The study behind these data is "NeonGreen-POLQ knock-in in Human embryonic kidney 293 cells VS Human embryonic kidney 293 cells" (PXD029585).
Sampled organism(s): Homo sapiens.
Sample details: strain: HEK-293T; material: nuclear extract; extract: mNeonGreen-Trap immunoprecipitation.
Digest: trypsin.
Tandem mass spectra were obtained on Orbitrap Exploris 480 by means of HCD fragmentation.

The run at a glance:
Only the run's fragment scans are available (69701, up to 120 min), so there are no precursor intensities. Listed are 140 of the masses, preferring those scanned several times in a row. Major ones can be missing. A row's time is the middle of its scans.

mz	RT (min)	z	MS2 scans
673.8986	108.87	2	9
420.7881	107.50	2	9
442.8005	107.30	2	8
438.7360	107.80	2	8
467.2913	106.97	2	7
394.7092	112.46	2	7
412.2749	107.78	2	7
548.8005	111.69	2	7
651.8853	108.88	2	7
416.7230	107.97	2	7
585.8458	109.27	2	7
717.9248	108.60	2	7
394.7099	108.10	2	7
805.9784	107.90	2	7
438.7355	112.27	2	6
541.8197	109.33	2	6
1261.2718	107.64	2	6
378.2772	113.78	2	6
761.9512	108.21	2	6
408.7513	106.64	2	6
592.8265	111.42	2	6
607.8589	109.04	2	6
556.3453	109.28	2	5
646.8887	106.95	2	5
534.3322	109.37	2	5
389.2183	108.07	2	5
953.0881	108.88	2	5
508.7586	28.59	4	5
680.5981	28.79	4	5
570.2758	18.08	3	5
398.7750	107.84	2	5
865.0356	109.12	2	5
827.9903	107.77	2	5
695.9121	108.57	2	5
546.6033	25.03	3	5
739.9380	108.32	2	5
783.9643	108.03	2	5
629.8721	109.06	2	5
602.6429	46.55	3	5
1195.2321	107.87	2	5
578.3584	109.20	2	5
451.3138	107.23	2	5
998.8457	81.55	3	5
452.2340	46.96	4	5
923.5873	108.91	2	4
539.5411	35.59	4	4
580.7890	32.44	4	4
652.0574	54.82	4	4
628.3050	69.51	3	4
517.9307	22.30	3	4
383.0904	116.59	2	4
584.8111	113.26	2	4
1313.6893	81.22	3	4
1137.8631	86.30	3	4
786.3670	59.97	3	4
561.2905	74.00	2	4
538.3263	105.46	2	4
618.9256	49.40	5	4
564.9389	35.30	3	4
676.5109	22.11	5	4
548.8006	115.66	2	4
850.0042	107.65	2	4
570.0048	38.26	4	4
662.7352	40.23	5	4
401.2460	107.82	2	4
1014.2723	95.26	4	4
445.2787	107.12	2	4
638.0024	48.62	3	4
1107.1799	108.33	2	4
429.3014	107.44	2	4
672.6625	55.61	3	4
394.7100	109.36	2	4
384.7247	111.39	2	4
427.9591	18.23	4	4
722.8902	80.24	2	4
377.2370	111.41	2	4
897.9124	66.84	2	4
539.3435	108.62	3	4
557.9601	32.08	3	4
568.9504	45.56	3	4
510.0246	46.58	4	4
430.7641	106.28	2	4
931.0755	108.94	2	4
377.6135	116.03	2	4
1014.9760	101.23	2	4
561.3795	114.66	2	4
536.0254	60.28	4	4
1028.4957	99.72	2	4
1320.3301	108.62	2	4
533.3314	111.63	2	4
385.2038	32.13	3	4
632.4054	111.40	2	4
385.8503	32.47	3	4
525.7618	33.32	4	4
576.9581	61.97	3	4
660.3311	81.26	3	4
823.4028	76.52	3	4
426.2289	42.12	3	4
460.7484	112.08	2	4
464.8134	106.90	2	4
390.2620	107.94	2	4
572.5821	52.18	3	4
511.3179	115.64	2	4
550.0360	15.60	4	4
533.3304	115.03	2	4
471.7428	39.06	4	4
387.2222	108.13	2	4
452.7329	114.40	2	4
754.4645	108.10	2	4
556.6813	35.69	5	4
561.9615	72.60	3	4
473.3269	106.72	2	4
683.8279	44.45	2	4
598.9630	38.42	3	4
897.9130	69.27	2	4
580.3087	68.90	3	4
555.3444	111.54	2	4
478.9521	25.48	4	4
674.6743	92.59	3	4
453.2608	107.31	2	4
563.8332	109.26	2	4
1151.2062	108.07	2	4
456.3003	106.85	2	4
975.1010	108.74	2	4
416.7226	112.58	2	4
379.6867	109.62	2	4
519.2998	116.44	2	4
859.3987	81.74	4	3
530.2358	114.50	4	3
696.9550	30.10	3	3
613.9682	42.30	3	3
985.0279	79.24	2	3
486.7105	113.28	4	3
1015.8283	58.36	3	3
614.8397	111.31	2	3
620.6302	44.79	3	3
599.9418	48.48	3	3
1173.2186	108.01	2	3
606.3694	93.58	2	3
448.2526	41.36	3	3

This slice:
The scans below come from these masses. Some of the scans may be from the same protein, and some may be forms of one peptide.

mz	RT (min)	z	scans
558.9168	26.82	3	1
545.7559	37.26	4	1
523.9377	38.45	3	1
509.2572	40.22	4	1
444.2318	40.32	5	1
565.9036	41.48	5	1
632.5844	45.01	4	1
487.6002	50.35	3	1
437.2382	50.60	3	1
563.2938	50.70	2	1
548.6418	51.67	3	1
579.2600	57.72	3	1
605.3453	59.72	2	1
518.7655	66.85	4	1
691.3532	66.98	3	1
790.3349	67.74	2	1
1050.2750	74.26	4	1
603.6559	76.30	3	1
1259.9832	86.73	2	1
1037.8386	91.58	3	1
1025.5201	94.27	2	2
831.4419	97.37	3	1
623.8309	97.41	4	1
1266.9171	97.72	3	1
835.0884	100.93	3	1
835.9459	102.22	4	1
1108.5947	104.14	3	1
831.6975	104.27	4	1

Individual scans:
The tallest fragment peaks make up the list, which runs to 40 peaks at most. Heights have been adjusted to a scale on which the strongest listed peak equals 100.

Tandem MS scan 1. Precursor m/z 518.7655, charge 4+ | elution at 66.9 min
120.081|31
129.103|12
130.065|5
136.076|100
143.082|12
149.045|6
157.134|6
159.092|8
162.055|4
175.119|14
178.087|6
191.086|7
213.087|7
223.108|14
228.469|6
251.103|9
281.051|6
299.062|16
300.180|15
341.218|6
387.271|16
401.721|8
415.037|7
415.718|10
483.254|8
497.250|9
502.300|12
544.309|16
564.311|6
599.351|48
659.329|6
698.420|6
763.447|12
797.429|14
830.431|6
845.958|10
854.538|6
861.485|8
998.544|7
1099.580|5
Assignment: YSMPPLFHTHYVPDIVR (prob. 99%)
Protein: Poly(A) RNA polymerase GLD2 (TENT2, Q6PIY7)
Ion assignments:
immonium F	120.08
immonium Y	136.08
y1	175.12
internal PD	213.09
a2	223.11
b2	251.10
y5^2	300.18
y3	387.27
internal HYVP	497.25
y4	502.30
y14^3	564.31
y5	599.35
y6	698.42
y13^2	797.43
y14^2	845.96
y7	861.49
y8	998.54

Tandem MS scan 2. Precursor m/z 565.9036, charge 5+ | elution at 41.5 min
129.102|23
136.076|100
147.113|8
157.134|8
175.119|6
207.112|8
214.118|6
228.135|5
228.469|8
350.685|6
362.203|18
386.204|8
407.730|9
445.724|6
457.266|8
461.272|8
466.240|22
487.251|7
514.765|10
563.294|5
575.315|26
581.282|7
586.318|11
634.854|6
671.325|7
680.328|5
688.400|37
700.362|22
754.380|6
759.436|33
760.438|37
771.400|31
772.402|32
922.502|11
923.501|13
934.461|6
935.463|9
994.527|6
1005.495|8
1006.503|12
Assignment: QRFHSPHQE(+14.02)PTVVNQIVPLSGERR (prob. 25%); or QR(+14.02)FHSPHQEPTVVNQIVPLSGERR (prob. 15%); or anything else (prob. 60%)
These differ only in where the modification sits.
Protein: Poly(A) RNA polymerase GLD2 (TENT2, Q6PIY7), if the peptide is right
Ion assignments (top candidate):
y1	175.12
y6-NH3^2	350.69
y7^2	407.73
b7^2	445.72
y8^2	457.27
b9^2	581.28
y11^2	634.85
b11-H2O^2	671.33
b11^2	680.33
y6-NH3	700.36

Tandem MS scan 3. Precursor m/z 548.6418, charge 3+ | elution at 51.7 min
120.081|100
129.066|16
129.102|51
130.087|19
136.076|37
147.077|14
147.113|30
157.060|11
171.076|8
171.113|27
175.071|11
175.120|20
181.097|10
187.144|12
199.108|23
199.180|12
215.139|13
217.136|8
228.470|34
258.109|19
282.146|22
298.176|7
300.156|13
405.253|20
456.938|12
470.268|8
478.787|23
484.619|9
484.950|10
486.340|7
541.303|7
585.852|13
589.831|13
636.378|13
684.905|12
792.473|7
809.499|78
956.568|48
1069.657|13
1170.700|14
Assignment: SSTPTTIFPIRAPQK (prob. 99%)
Protein: THO complex subunit 6 (THOC6, Q86W42)
Ion assignments:
immonium F	120.08
y1-H2O	129.10
y1-NH3	130.09
a2	147.08
y1	147.11
b2-H2O	157.06
internal TP-CO	171.11
b2	175.07
internal TP-H2O	181.10
internal TI-CO	187.14
internal TP	199.11
internal TI	215.14
b3-H2O	258.11
internal TPT-H2O	282.15
internal TPT	300.16
y7^2	405.25
y12^3	456.94
y8^2	478.79
y10^2	585.85
y11^2	636.38
y12^2	684.91
y7-NH3	792.47
y7	809.50
y8	956.57
y9	1069.66
y10	1170.70

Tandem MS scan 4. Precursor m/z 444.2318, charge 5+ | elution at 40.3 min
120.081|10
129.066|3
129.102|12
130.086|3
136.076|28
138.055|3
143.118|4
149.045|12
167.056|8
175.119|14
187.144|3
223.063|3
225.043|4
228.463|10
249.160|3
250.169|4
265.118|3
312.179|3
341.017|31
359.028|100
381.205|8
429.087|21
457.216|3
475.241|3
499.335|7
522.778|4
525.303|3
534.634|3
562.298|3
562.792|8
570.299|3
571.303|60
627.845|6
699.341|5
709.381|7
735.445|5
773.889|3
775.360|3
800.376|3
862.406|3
Assignment: TNREGLEYIPLRHYYHR (prob. 99%)
Protein: Delta(24)-sterol reductase (DHCR24, Q15392)
Ion assignments:
immonium Y	136.08
y1	175.12
y2	312.18
y8^3	381.21
internal NREG	457.22
y3	475.24
y7^2	522.78
y8-NH3^2	562.79
y8^2	571.30
y9^2	627.85
y10^2	709.38
y5	775.36

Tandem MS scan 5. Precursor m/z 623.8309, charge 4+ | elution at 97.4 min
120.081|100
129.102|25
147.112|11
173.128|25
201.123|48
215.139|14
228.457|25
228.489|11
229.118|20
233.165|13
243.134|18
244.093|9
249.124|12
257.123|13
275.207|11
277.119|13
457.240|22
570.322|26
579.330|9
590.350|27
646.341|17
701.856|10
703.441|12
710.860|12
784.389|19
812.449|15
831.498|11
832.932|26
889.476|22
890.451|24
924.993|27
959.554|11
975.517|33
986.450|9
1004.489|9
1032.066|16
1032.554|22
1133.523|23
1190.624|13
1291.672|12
Assignment: LSQQILELFETCQQQISDLKK (prob. 99%)
Protein: Poly(A) RNA polymerase GLD2 (TENT2, Q6PIY7)
Ion assignments:
immonium F	120.08
y1-H2O	129.10
y1	147.11
a2	173.13
b2	201.12
internal LE-CO	215.14
internal DL	229.12
internal LE	243.13
internal FE-CO	249.12
internal QQ	257.12
y2	275.21
internal FE	277.12
b4	457.24
b5	570.32
y5	590.35
y11^2	646.34
y12-H2O^2	701.86
y6	703.44
y12^2	710.86
y13^2	784.39
b7	812.45
y7	831.50
y8	959.55
y10	1190.62
y11	1291.67

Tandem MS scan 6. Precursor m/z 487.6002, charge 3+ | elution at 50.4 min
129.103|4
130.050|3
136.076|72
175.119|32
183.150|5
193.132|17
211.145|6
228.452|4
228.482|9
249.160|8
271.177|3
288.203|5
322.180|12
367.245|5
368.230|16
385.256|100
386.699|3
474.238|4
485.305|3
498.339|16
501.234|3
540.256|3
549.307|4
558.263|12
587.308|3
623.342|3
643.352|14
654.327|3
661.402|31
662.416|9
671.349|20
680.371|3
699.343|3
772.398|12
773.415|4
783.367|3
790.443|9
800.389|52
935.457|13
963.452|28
Assignment: TNREGLEYIPLR (prob. 99%)
Protein: Delta(24)-sterol reductase (DHCR24, Q15392)
Ion assignments:
immonium Y	136.08
y1	175.12
internal IP-CO	183.15
y3^2	193.13
internal IP	211.15
y2-NH3	271.18
y2	288.20
y3-H2O	367.25
y3-NH3	368.23
y3	385.26
y4	498.34
b5-H2O	540.26
b5	558.26
a6	643.35
b6-NH3	654.33
y5	661.40
b6	671.35
y11^2	680.37
a7	772.40
y6-NH3	773.42
b7-NH3	783.37
y6	790.44
b7	800.39
a8	935.46
b8	963.45

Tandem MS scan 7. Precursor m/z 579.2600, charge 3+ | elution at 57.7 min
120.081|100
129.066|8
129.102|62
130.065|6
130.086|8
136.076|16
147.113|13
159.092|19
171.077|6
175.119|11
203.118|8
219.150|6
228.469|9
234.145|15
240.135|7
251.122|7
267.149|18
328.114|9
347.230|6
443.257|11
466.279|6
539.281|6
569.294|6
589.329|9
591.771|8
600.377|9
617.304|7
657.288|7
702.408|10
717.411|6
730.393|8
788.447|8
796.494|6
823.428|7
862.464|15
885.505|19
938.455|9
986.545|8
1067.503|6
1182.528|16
Assignment: GAFFMDEDEEVYKR (prob. 99%)
Protein: Microfibrillar-associated protein 1 (MFAP1, P55081)
Ion assignments:
immonium F	120.08
b2	129.07
immonium Y	136.08
y1	175.12
y3	466.28
y9^2	591.77
y10^2	657.29
y6	823.43
y7	938.46
y8	1067.50
y9	1182.53

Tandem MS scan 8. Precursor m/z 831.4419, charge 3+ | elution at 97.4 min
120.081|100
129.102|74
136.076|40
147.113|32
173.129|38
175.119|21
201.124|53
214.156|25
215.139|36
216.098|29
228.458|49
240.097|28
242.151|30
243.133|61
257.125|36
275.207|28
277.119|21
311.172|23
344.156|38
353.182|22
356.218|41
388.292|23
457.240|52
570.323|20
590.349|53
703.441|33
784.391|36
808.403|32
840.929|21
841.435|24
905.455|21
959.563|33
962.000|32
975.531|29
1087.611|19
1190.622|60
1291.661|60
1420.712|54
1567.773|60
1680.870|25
The same neutral mass as scan 5, in a different charge state and at about the same time. Shared peaks include scan 5's y1, y2, y5, y6, y8, y10, y11 and y13^2.
Assignment: LSQQILELFETCQQQISDLKK (prob. 99%)
Protein: Poly(A) RNA polymerase GLD2 (TENT2, Q6PIY7)
Ion assignments:
immonium F	120.08
y1-H2O	129.10
y1	147.11
a2	173.13
b2	201.12
internal QI-CO	214.16
internal LE-CO	215.14
internal SQ	216.10
internal QI	242.15
internal LE	243.13
internal QQ	257.13
y2	275.21
internal FE	277.12
b3-H2O	311.17
internal SQQ	344.16
internal ILE	356.22
y3	388.29
b4	457.24
b5	570.32
y5	590.35
y6	703.44
y13^2	784.39
y14^2	840.93
y14^2 isotope	841.44
y15^2	905.46
y8	959.56
y16^2	962.00
y9	1087.61
y10	1190.62
y11	1291.66
y12	1420.71
y13	1567.77
y14	1680.87

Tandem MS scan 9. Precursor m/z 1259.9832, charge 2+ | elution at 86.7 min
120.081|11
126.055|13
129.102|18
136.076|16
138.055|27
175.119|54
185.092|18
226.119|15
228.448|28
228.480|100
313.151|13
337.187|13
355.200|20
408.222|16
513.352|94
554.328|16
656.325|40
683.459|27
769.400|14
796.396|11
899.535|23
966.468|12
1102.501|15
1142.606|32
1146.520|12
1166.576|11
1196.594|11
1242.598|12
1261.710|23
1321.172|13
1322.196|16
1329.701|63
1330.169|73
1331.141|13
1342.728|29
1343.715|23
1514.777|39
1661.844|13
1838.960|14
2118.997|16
Assignment: not identified
Part of the spectrum fits: LGTTAGQMCSGLPGLSSVDINNFGDSINESEGIPLKR (3+), giving y1 175.12, y4 513.35, y6 683.46, y8 899.54, y12 1342.73, y14 1514.78, y15 1661.84

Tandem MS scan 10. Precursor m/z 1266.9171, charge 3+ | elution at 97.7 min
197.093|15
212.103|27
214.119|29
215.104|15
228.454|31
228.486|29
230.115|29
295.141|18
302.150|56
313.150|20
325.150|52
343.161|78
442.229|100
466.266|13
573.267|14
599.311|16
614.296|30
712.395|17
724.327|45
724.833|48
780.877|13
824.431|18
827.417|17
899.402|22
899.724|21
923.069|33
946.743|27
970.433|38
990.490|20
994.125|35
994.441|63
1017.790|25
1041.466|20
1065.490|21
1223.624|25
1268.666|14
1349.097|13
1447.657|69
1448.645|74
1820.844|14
Assignment: (+42.01)-ATQVMGQSSGGGGLFTSSGNIGMALPNDMYDLHDLSK (prob. 90%)
Protein: RE1-silencing transcription factor (REST, Q13127)
Ion assignments:
b2-H2O	197.09
b2	215.10
internal IGM	302.15
b3-H2O	325.15
b3	343.16
b4	442.23
b5	573.27
y5	599.31
y6	712.40
y12^2	724.33
y12^2 isotope	724.83
y13^2	780.88
y7	827.42
y8	990.49
y12	1447.66

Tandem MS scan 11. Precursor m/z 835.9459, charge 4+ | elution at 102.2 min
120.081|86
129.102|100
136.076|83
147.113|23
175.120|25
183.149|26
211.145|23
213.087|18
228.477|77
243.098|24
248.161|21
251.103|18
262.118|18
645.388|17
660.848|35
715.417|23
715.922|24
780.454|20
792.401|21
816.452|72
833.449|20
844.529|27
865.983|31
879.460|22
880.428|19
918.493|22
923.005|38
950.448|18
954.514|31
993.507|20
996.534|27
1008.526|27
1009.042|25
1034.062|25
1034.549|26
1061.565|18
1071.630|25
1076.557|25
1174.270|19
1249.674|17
Assignment: VM(+15.99)QEEIFGPILPIVPVKNVDEAINFINER isolated at M+1 (prob. 30%); or anything else (prob. 70%)
Protein: Aldehyde dehydrogenase family 3 member A2 (ALDH3A2, P51648), if the peptide is right
Ion assignments:
immonium F	120.08
y1	175.12
y6	792.40
y22^3	816.45
y15^2	879.46
b8	950.45
y18^2	1034.06

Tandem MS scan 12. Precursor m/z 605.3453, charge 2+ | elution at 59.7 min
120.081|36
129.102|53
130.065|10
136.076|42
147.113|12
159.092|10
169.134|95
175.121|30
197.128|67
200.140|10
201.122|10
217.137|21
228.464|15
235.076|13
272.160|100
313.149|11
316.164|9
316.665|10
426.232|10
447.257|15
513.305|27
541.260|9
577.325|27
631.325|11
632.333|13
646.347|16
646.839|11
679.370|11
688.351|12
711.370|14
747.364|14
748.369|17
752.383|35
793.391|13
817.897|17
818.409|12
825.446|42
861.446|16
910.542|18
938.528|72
Assignment: KVGLDPSQLPVG (prob. 70%); or anything else (prob. 30%)
Protein: Methylthioribulose-1-phosphate dehydratase (APIP, Q96GX9), if the peptide is right
Ion assignments:
y3	272.16
internal PSQ	313.15
internal PSQL	426.23
b5	513.31
b7-H2O	679.37
b8	825.45
b9	938.53

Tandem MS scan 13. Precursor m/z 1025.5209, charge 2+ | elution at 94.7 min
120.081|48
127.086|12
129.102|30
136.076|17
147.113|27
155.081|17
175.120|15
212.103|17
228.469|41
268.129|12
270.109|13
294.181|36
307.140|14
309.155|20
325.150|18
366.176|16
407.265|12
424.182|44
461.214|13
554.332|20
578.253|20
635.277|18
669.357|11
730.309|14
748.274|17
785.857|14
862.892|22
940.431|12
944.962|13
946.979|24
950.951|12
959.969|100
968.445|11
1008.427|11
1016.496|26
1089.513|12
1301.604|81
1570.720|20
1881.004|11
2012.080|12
Assignment: unknown

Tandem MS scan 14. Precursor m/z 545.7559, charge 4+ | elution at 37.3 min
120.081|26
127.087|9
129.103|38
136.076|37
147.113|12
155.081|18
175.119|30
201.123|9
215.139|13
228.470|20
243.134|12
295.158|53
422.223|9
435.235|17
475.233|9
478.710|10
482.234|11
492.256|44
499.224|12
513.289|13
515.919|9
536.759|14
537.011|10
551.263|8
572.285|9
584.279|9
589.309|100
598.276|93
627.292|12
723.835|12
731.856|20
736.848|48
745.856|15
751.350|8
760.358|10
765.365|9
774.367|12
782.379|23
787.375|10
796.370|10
Assignment: LEVDSHSLHGPVNDEESSTK (prob. 60%); or anything else (prob. 40%)
Protein: RE1-silencing transcription factor (REST, Q13127), if the peptide is right
Ion assignments:
y1-H2O	129.10
y1	147.11
a2	215.14
b2	243.13
y4	422.22
y5	551.26

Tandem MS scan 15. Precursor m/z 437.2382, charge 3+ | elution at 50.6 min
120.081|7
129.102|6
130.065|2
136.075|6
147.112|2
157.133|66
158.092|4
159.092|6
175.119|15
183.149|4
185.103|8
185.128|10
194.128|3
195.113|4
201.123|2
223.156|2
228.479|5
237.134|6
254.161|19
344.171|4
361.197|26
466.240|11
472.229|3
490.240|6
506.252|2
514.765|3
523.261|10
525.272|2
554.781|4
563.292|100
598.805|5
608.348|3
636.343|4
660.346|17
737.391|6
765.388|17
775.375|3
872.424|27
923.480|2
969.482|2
Assignment: AIPRPDGIEWR (prob. 99%)
Protein: Poly(A) RNA polymerase GLD2 (TENT2, Q6PIY7)
Ion assignments:
a2	157.13
y1-NH3	158.09
immonium W	159.09
y1	175.12
b2	185.13
internal PR	254.16
y2-NH3	344.17
y2	361.20
internal PRPD	466.24
y3-H2O	472.23
y3	490.24
y8-NH3^2	506.25
y8^2	514.77
internal PRPDG	523.26
y9-NH3^2	554.78
y9^2	563.29
internal PRPDGI	636.34
y5	660.35
y6	775.38
y7	872.42

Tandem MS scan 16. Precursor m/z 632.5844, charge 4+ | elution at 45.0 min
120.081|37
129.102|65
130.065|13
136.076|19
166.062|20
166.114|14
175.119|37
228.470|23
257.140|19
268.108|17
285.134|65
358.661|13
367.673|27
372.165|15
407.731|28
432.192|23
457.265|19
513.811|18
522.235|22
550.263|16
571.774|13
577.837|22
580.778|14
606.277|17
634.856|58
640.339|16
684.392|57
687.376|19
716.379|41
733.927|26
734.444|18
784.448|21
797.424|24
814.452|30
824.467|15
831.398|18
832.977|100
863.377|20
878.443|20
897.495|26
Assignment: FHSPHQEPTVVNQIVPLSGERR (prob. 99%)
Protein: Poly(A) RNA polymerase GLD2 (TENT2, Q6PIY7)
Ion assignments:
immonium F	120.08
y2^2	166.11
y1	175.12
a2	257.14
b2	285.13
b6-H2O^2	358.66
b6^2	367.67
b3	372.17
y7^2	407.73
b7^2	432.19
y8^2	457.27
y9^2	513.81
b9-H2O^2	522.24
b10-H2O^2	571.77
y10^2	577.84
b10^2	580.78
b5	606.28
y11^2	634.86
internal PLSGER	640.34
y12^2	684.39
y13^2	733.93
y14^2	784.45
y7-NH3	797.42
y7	814.45
y15-NH3^2	824.47
y15^2	832.98
b7	863.38
y16^2	897.50

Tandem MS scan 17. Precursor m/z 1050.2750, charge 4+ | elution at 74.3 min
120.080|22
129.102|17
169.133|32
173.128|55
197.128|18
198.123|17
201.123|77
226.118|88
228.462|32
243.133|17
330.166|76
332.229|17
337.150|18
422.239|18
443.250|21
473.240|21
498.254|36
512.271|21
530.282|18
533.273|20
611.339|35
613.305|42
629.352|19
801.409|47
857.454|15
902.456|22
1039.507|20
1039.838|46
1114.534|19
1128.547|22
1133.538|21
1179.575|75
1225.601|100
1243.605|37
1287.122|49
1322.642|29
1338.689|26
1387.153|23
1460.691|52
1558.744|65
Assignment: SLELSVVEPQPVFEASGAPDIYSSNKDLPPETPGAEDKGK (prob. 90%)
Protein: RE1-silencing transcription factor (REST, Q13127)
Ion assignments:
immonium F	120.08
y1-H2O	129.10
internal PV-CO	169.13
a2	173.13
internal PV	197.13
internal PQ-CO	198.12
b2	201.12
internal PQ	226.12
internal LE	243.13
b3	330.17
y3	332.23
internal PQPV	422.24
b4	443.25
internal PVFE	473.24
b5-H2O	512.27
b5	530.28
b6-H2O	611.34
y12^2	613.31
b6	629.35
y8	801.41
b8	857.45
y9	902.46
y30^3	1039.51
y30^3 isotope	1039.84
y32^3	1114.53
y11	1128.55
y22^2	1179.58
y12	1225.60
y24^2	1243.61
y25^2	1287.12
y26^2	1322.64
y13	1338.69
y27^2	1387.15
y28^2	1460.69
y30^2	1558.74

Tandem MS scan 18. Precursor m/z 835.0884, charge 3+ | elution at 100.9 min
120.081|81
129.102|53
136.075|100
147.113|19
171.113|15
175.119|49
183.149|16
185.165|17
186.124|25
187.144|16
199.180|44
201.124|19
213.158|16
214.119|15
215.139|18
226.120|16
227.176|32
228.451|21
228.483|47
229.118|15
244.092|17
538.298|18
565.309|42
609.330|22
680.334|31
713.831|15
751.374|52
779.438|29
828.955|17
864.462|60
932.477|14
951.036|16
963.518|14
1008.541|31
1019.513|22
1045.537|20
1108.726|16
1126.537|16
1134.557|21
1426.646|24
Assignment: YGLFQHICTAYELVLADGSFVR isolated at M+1 (prob. 90%)
Protein: Delta(24)-sterol reductase (DHCR24, Q15392)
Ion assignments:
immonium F	120.08
immonium Y	136.08
internal GL	171.11
y1	175.12
internal LV-CO	185.17
internal LV	213.16
internal ADG	244.09
y5	565.31
y6	680.33
b12^2	713.83
y7	751.37
y8	864.46
y9	963.52
b10	1134.56
b12	1426.65

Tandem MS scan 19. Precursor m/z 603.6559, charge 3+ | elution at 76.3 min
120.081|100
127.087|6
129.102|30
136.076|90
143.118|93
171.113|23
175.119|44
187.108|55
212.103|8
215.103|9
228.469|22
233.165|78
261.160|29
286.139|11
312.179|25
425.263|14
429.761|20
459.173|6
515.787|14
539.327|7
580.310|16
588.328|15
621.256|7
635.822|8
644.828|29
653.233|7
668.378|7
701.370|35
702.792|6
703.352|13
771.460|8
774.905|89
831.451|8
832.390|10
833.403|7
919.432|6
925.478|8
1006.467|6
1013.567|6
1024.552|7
Assignment: (-17.03)-QQKEIIEHGIELFNK (prob. 40%); or ENKDQLESVLEVLHR (prob. 5%); or anything else (prob. 55%)
The evidence is split between these peptides.
Protein: Brefeldin A-inhibited guanine nucleotide-exchange protein 2 (ARFGEF2, Q9Y6D5), if the peptide is right
Ion assignments (top candidate):
immonium F	120.08
y1-H2O	129.10
a2	212.10
b10^2	580.31
b11-H2O^2	635.82
b11^2	644.83
b12^2	701.37
b13^2	774.91

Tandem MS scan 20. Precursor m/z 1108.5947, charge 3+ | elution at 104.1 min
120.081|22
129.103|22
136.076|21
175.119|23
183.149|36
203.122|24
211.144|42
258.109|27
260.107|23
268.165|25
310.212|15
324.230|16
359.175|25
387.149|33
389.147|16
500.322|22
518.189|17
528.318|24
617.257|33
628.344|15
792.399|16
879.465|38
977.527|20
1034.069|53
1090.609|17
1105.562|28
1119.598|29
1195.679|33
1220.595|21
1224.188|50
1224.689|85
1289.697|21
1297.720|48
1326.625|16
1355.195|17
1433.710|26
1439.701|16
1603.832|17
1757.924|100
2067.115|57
Assignment: VMQEEIFGPILPIVPVKNVDEAINFINER (prob. 90%)
Protein: Aldehyde dehydrogenase family 3 member A2 (ALDH3A2, P51648)
Ion assignments:
immonium F	120.08
y1	175.12
internal PI-CO	183.15
a2	203.12
internal PI	211.14
internal QE	258.11
internal MQ	260.11
internal GPI	268.17
internal PIV	310.21
internal PIL	324.23
b3	359.18
internal QEE	387.15
internal MQE	389.15
internal MQEE	518.19
b5	617.26
y6	792.40
y15^2	879.47
y18^2	1034.07
y19^2	1090.61
y9	1105.56
y21^2	1195.68
y10	1220.60
y22^2	1224.19
y22^2 isotope	1224.69
y23^2	1297.72
y12	1433.71
y28-H2O^2	1603.83
y15	1757.92
y18	2067.12

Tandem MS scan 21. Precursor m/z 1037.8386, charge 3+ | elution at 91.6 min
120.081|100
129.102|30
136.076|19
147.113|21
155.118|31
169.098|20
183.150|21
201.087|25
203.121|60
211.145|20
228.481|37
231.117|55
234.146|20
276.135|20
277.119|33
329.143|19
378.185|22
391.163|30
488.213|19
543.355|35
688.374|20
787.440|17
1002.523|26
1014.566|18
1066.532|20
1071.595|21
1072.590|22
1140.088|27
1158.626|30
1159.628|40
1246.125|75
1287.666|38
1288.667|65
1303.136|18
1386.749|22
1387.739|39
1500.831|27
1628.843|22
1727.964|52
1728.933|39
Assignment: VMFENPDFQVDEESEEFRLLNPLVSK (prob. 90%)
Protein: Nucleolar protein 10 (NOL10, Q9BSC4)
Ion assignments:
immonium F	120.08
y1-H2O	129.10
y1	147.11
a2	203.12
b2	231.12
y2	234.15
b3	378.19
internal FEN	391.16
internal FENP	488.21
y5	543.36
y17^2	1002.52
y19^2	1140.09
y21^2	1246.13
y22^2	1303.14

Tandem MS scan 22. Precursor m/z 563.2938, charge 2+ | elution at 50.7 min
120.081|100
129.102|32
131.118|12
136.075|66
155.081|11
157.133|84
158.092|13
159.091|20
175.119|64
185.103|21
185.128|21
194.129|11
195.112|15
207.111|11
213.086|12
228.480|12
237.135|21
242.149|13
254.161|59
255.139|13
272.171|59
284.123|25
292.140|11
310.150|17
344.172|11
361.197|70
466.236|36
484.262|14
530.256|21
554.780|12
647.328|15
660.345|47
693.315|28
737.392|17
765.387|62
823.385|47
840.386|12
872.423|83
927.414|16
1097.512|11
Against scan 15, the neutral mass is about 184.12 Da lighter. Shared peaks include scan 15's y1, y2, y5 and y7.
Assignment: PRPDGIEWR (prob. 98%)
Protein: Poly(A) RNA polymerase GLD2 (TENT2, Q6PIY7)
Ion assignments:
y1-NH3	158.09
immonium W	159.09
y1	175.12
internal PD	213.09
b2-NH3	237.14
b2	254.16
y2-NH3	344.17
y2	361.20
b4	466.24
prec-NH3^2	554.78
y5	660.35
a7	737.39
b7	765.39
y7	872.42

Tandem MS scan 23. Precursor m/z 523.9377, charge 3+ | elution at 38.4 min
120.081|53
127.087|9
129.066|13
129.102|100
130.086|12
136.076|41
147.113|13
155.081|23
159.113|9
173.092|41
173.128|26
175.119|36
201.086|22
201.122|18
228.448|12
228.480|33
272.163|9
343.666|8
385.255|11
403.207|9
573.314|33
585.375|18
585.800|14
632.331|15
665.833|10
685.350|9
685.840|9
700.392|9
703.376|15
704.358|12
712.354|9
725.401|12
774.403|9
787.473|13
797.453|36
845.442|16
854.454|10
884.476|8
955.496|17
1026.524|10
Assignment: KASFDHSPDSLPLR (prob. 99%)
Protein: Lysine-specific histone demethylase 2 (KDM1B, Q8NB78)
Ion assignments:
immonium F	120.08
y1	175.12
b6^2	343.67
y3	385.26
y5	585.38
y12^2	685.84
y6	700.39
y13-H2O^2	712.35
y7	797.45
y8	884.48

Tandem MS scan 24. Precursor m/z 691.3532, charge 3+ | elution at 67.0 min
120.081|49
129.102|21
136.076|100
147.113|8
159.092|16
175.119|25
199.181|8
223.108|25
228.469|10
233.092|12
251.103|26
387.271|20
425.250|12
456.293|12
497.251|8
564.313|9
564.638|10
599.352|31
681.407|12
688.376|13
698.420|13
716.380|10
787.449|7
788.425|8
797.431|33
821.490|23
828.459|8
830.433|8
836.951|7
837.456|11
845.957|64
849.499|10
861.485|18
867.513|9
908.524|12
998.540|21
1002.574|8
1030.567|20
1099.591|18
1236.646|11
The same neutral mass as scan 1, at another charge and at about the same time. The peaks in common include scan 1's y1, y3, y5, y6, y7, y8, y13^2 and y14^2.
Assignment: YSMPPLFHTHYVPDIVR (prob. 99%)
Protein: Poly(A) RNA polymerase GLD2 (TENT2, Q6PIY7)
Ion assignments:
immonium F	120.08
immonium Y	136.08
y1	175.12
a2	223.11
b2-H2O	233.09
b2	251.10
y3	387.27
internal HYVP	497.25
y5	599.35
y6	698.42
y13-H2O^2	788.43
y13^2	797.43
y14-H2O^2	836.95
y14-H2O^2 isotope	837.46
y14^2	845.96
y7	861.49
y8	998.54
y9	1099.59
y10	1236.65

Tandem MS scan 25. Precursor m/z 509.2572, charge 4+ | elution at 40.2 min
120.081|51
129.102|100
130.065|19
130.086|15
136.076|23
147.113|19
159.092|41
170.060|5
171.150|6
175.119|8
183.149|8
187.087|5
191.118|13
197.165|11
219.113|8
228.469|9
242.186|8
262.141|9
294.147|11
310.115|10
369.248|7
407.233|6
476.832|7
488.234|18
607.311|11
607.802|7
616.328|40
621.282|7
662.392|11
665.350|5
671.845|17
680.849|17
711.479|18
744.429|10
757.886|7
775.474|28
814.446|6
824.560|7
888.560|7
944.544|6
Assignment: DGHPLSPERDHLEGLYAK (prob. 60%); or anything else (prob. 40%)
Protein: Partitioning defective 3 homolog B (PARD3B, Q8TEW8), if the peptide is right
Ion assignments:
y1-H2O	129.10
y1-NH3	130.09
immonium Y	136.08
y1	147.11
b3	310.12
b11^2	621.28
y13^2	757.89
Probable second peptide in the scan: KILAAIIM(+15.99)K (2+), giving b2 242.19, y2 294.15, y3 407.23, y6 662.39, y7 775.47, y8 888.56

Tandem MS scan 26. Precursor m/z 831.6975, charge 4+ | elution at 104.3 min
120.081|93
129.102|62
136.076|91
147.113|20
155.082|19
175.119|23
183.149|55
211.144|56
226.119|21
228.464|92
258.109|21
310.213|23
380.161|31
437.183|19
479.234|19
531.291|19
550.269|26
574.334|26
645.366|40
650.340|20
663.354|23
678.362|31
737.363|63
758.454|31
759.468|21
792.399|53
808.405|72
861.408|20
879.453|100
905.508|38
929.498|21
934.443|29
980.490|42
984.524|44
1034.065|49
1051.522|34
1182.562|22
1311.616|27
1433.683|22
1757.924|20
Same neutral mass as scan 20, at another charge and at about the same time. Recurring here: that scan's y1, y6, y12, y15, y15^2 and y18^2.
Assignment: VMQEEIFGPILPIVPVKNVDEAINFINER (prob. 90%)
Protein: Aldehyde dehydrogenase family 3 member A2 (ALDH3A2, P51648)
Ion assignments:
immonium F	120.08
y1	175.12
internal PIV	310.21
y4	531.29
y5	678.36
y6	792.40
y15^2	879.45
b8	934.44
y18^2	1034.07
y12	1433.68
y15	1757.92
Probable second peptide in the scan: LCYVALDFEQEMATAASSSSLEK (3+), giving y1 147.11, b4 479.23, b5 550.27, y6 650.34, b6 663.35, y8 808.41, y10 980.49, y11 1051.52, y12 1182.56, y13 1311.62

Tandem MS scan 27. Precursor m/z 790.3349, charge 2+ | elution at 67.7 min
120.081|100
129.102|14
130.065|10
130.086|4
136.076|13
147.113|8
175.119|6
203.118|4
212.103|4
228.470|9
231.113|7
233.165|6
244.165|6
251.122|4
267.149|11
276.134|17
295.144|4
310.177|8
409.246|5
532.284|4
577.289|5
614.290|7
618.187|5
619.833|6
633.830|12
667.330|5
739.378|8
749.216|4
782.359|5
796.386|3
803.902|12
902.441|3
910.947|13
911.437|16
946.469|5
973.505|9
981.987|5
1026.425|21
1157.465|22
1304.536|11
Compared with scan 7, this peptide measures about 156.10 Da lighter. Shifted by that mass: scan 7's y3 to 310.18 (y2 here), y6 to 667.33 (y5 here), y7 to 782.36 (y6 here), y9 to 1026.43 (y8 here).
Assignment: GAFFMDEDEEVYK (prob. 99%)
Protein: Microfibrillar-associated protein 1 (MFAP1, P55081)
Ion assignments:
immonium F	120.08
y1-H2O	129.10
y1-NH3	130.09
immonium Y	136.08
y1	147.11
internal FF-CO	267.15
b3	276.13
internal FF	295.14
y2	310.18
y3	409.25
y5	667.33
y6	782.36
y8	1026.43
y9	1157.47
y10	1304.54

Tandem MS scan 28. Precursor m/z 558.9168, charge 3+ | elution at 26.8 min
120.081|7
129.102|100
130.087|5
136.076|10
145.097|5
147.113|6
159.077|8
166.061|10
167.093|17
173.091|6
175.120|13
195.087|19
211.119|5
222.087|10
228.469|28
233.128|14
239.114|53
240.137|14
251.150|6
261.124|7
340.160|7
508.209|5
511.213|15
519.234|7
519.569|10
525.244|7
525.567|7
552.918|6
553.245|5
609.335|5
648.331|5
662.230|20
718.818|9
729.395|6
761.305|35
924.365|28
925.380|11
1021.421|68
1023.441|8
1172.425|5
Assignment: THTGEKPFTCHECGK (prob. 90%)
Protein: Zinc finger protein 75A (ZNF75A, Q96N20)
Ion assignments:
immonium F	120.08
y1-H2O	129.10
y1-NH3	130.09
y1	147.11
a2	211.12
b2	239.11
b3	340.16
b5-H2O	508.21
y9^2	511.21
prec-H2O^3	552.92
prec-NH3^3	553.25
y13^2	718.82
y8	924.37
y9	1021.42

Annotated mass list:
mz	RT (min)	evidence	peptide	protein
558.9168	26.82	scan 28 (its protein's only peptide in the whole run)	THTGEKPFTCHECGK	ZNF75A (rests on one peptide)
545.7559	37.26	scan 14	LEVDSHSLHGPVNDEESSTK (uncertain)	REST, if the peptide is right
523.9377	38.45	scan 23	KASFDHSPDSLPLR	KDM1B
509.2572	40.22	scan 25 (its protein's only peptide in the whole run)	DGHPLSPERDHLEGLYAK (uncertain)	PARD3B, if the peptide is right (rests on one peptide)
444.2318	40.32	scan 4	TNREGLEYIPLRHYYHR	DHCR24
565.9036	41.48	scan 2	QRFHSPHQE(+14.02)PTVVNQIVPLSGERR (only a guess)	TENT2, if the peptide is right
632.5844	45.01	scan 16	FHSPHQEPTVVNQIVPLSGERR	TENT2
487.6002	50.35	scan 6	TNREGLEYIPLR	DHCR24
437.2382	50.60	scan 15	AIPRPDGIEWR	TENT2
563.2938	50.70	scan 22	PRPDGIEWR	TENT2
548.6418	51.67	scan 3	SSTPTTIFPIRAPQK	THOC6
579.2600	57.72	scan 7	GAFFMDEDEEVYKR	MFAP1
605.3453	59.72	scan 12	KVGLDPSQLPVG (uncertain)	APIP, if the peptide is right
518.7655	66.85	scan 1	YSMPPLFHTHYVPDIVR	TENT2
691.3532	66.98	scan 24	YSMPPLFHTHYVPDIVR	TENT2
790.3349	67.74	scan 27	GAFFMDEDEEVYK	MFAP1
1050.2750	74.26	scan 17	SLELSVVEPQPVFEASGAPDIYSSNKDLPPETPGAEDKGK	REST
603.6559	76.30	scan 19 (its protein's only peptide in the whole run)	(-17.03)-QQKEIIEHGIELFNK (only a guess)	ARFGEF2, if the peptide is right (rests on one peptide)
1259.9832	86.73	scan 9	unassigned	-
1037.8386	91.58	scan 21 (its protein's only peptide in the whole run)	VMFENPDFQVDEESEEFRLLNPLVSK	NOL10 (rests on one peptide)
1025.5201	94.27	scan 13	unassigned	-
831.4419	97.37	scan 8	LSQQILELFETCQQQISDLKK	TENT2
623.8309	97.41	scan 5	LSQQILELFETCQQQISDLKK	TENT2
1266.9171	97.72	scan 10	(+42.01)-ATQVMGQSSGGGGLFTSSGNIGMALPNDMYDLHDLSK	REST
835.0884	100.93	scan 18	YGLFQHICTAYELVLADGSFVR isolated at M+1	DHCR24
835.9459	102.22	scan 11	VM(+15.99)QEEIFGPILPIVPVKNVDEAINFINER isolated at M+1 (only a guess)	ALDH3A2, if the peptide is right
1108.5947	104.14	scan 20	VMQEEIFGPILPIVPVKNVDEAINFINER	ALDH3A2
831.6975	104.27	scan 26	VMQEEIFGPILPIVPVKNVDEAINFINER	ALDH3A2

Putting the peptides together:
- Scans 1, 5, 8, 15, 16, 22 and 24: 5 peptides of Poly(A) RNA polymerase GLD2 (TENT2, Q6PIY7). These scans cover residues 93-131, 156-176 and 416-426 of its 484 residues. Scan 2 may belong here too.
- Scans 4, 6 and 18: 3 peptides of Delta(24)-sterol reductase (DHCR24, Q15392). These scans cover residues 180-201 and 314-330 of its 516 residues.
- Scans 7 and 27: 2 peptides of Microfibrillar-associated protein 1 (MFAP1, P55081). These scans cover residues 345-358 of its 439 residues.
- Scans 10 and 17: 2 peptides of RE1-silencing transcription factor (REST, Q13127). These scans cover residues 2-38 and 113-152 of its 1097 residues. Scan 14 may belong here too.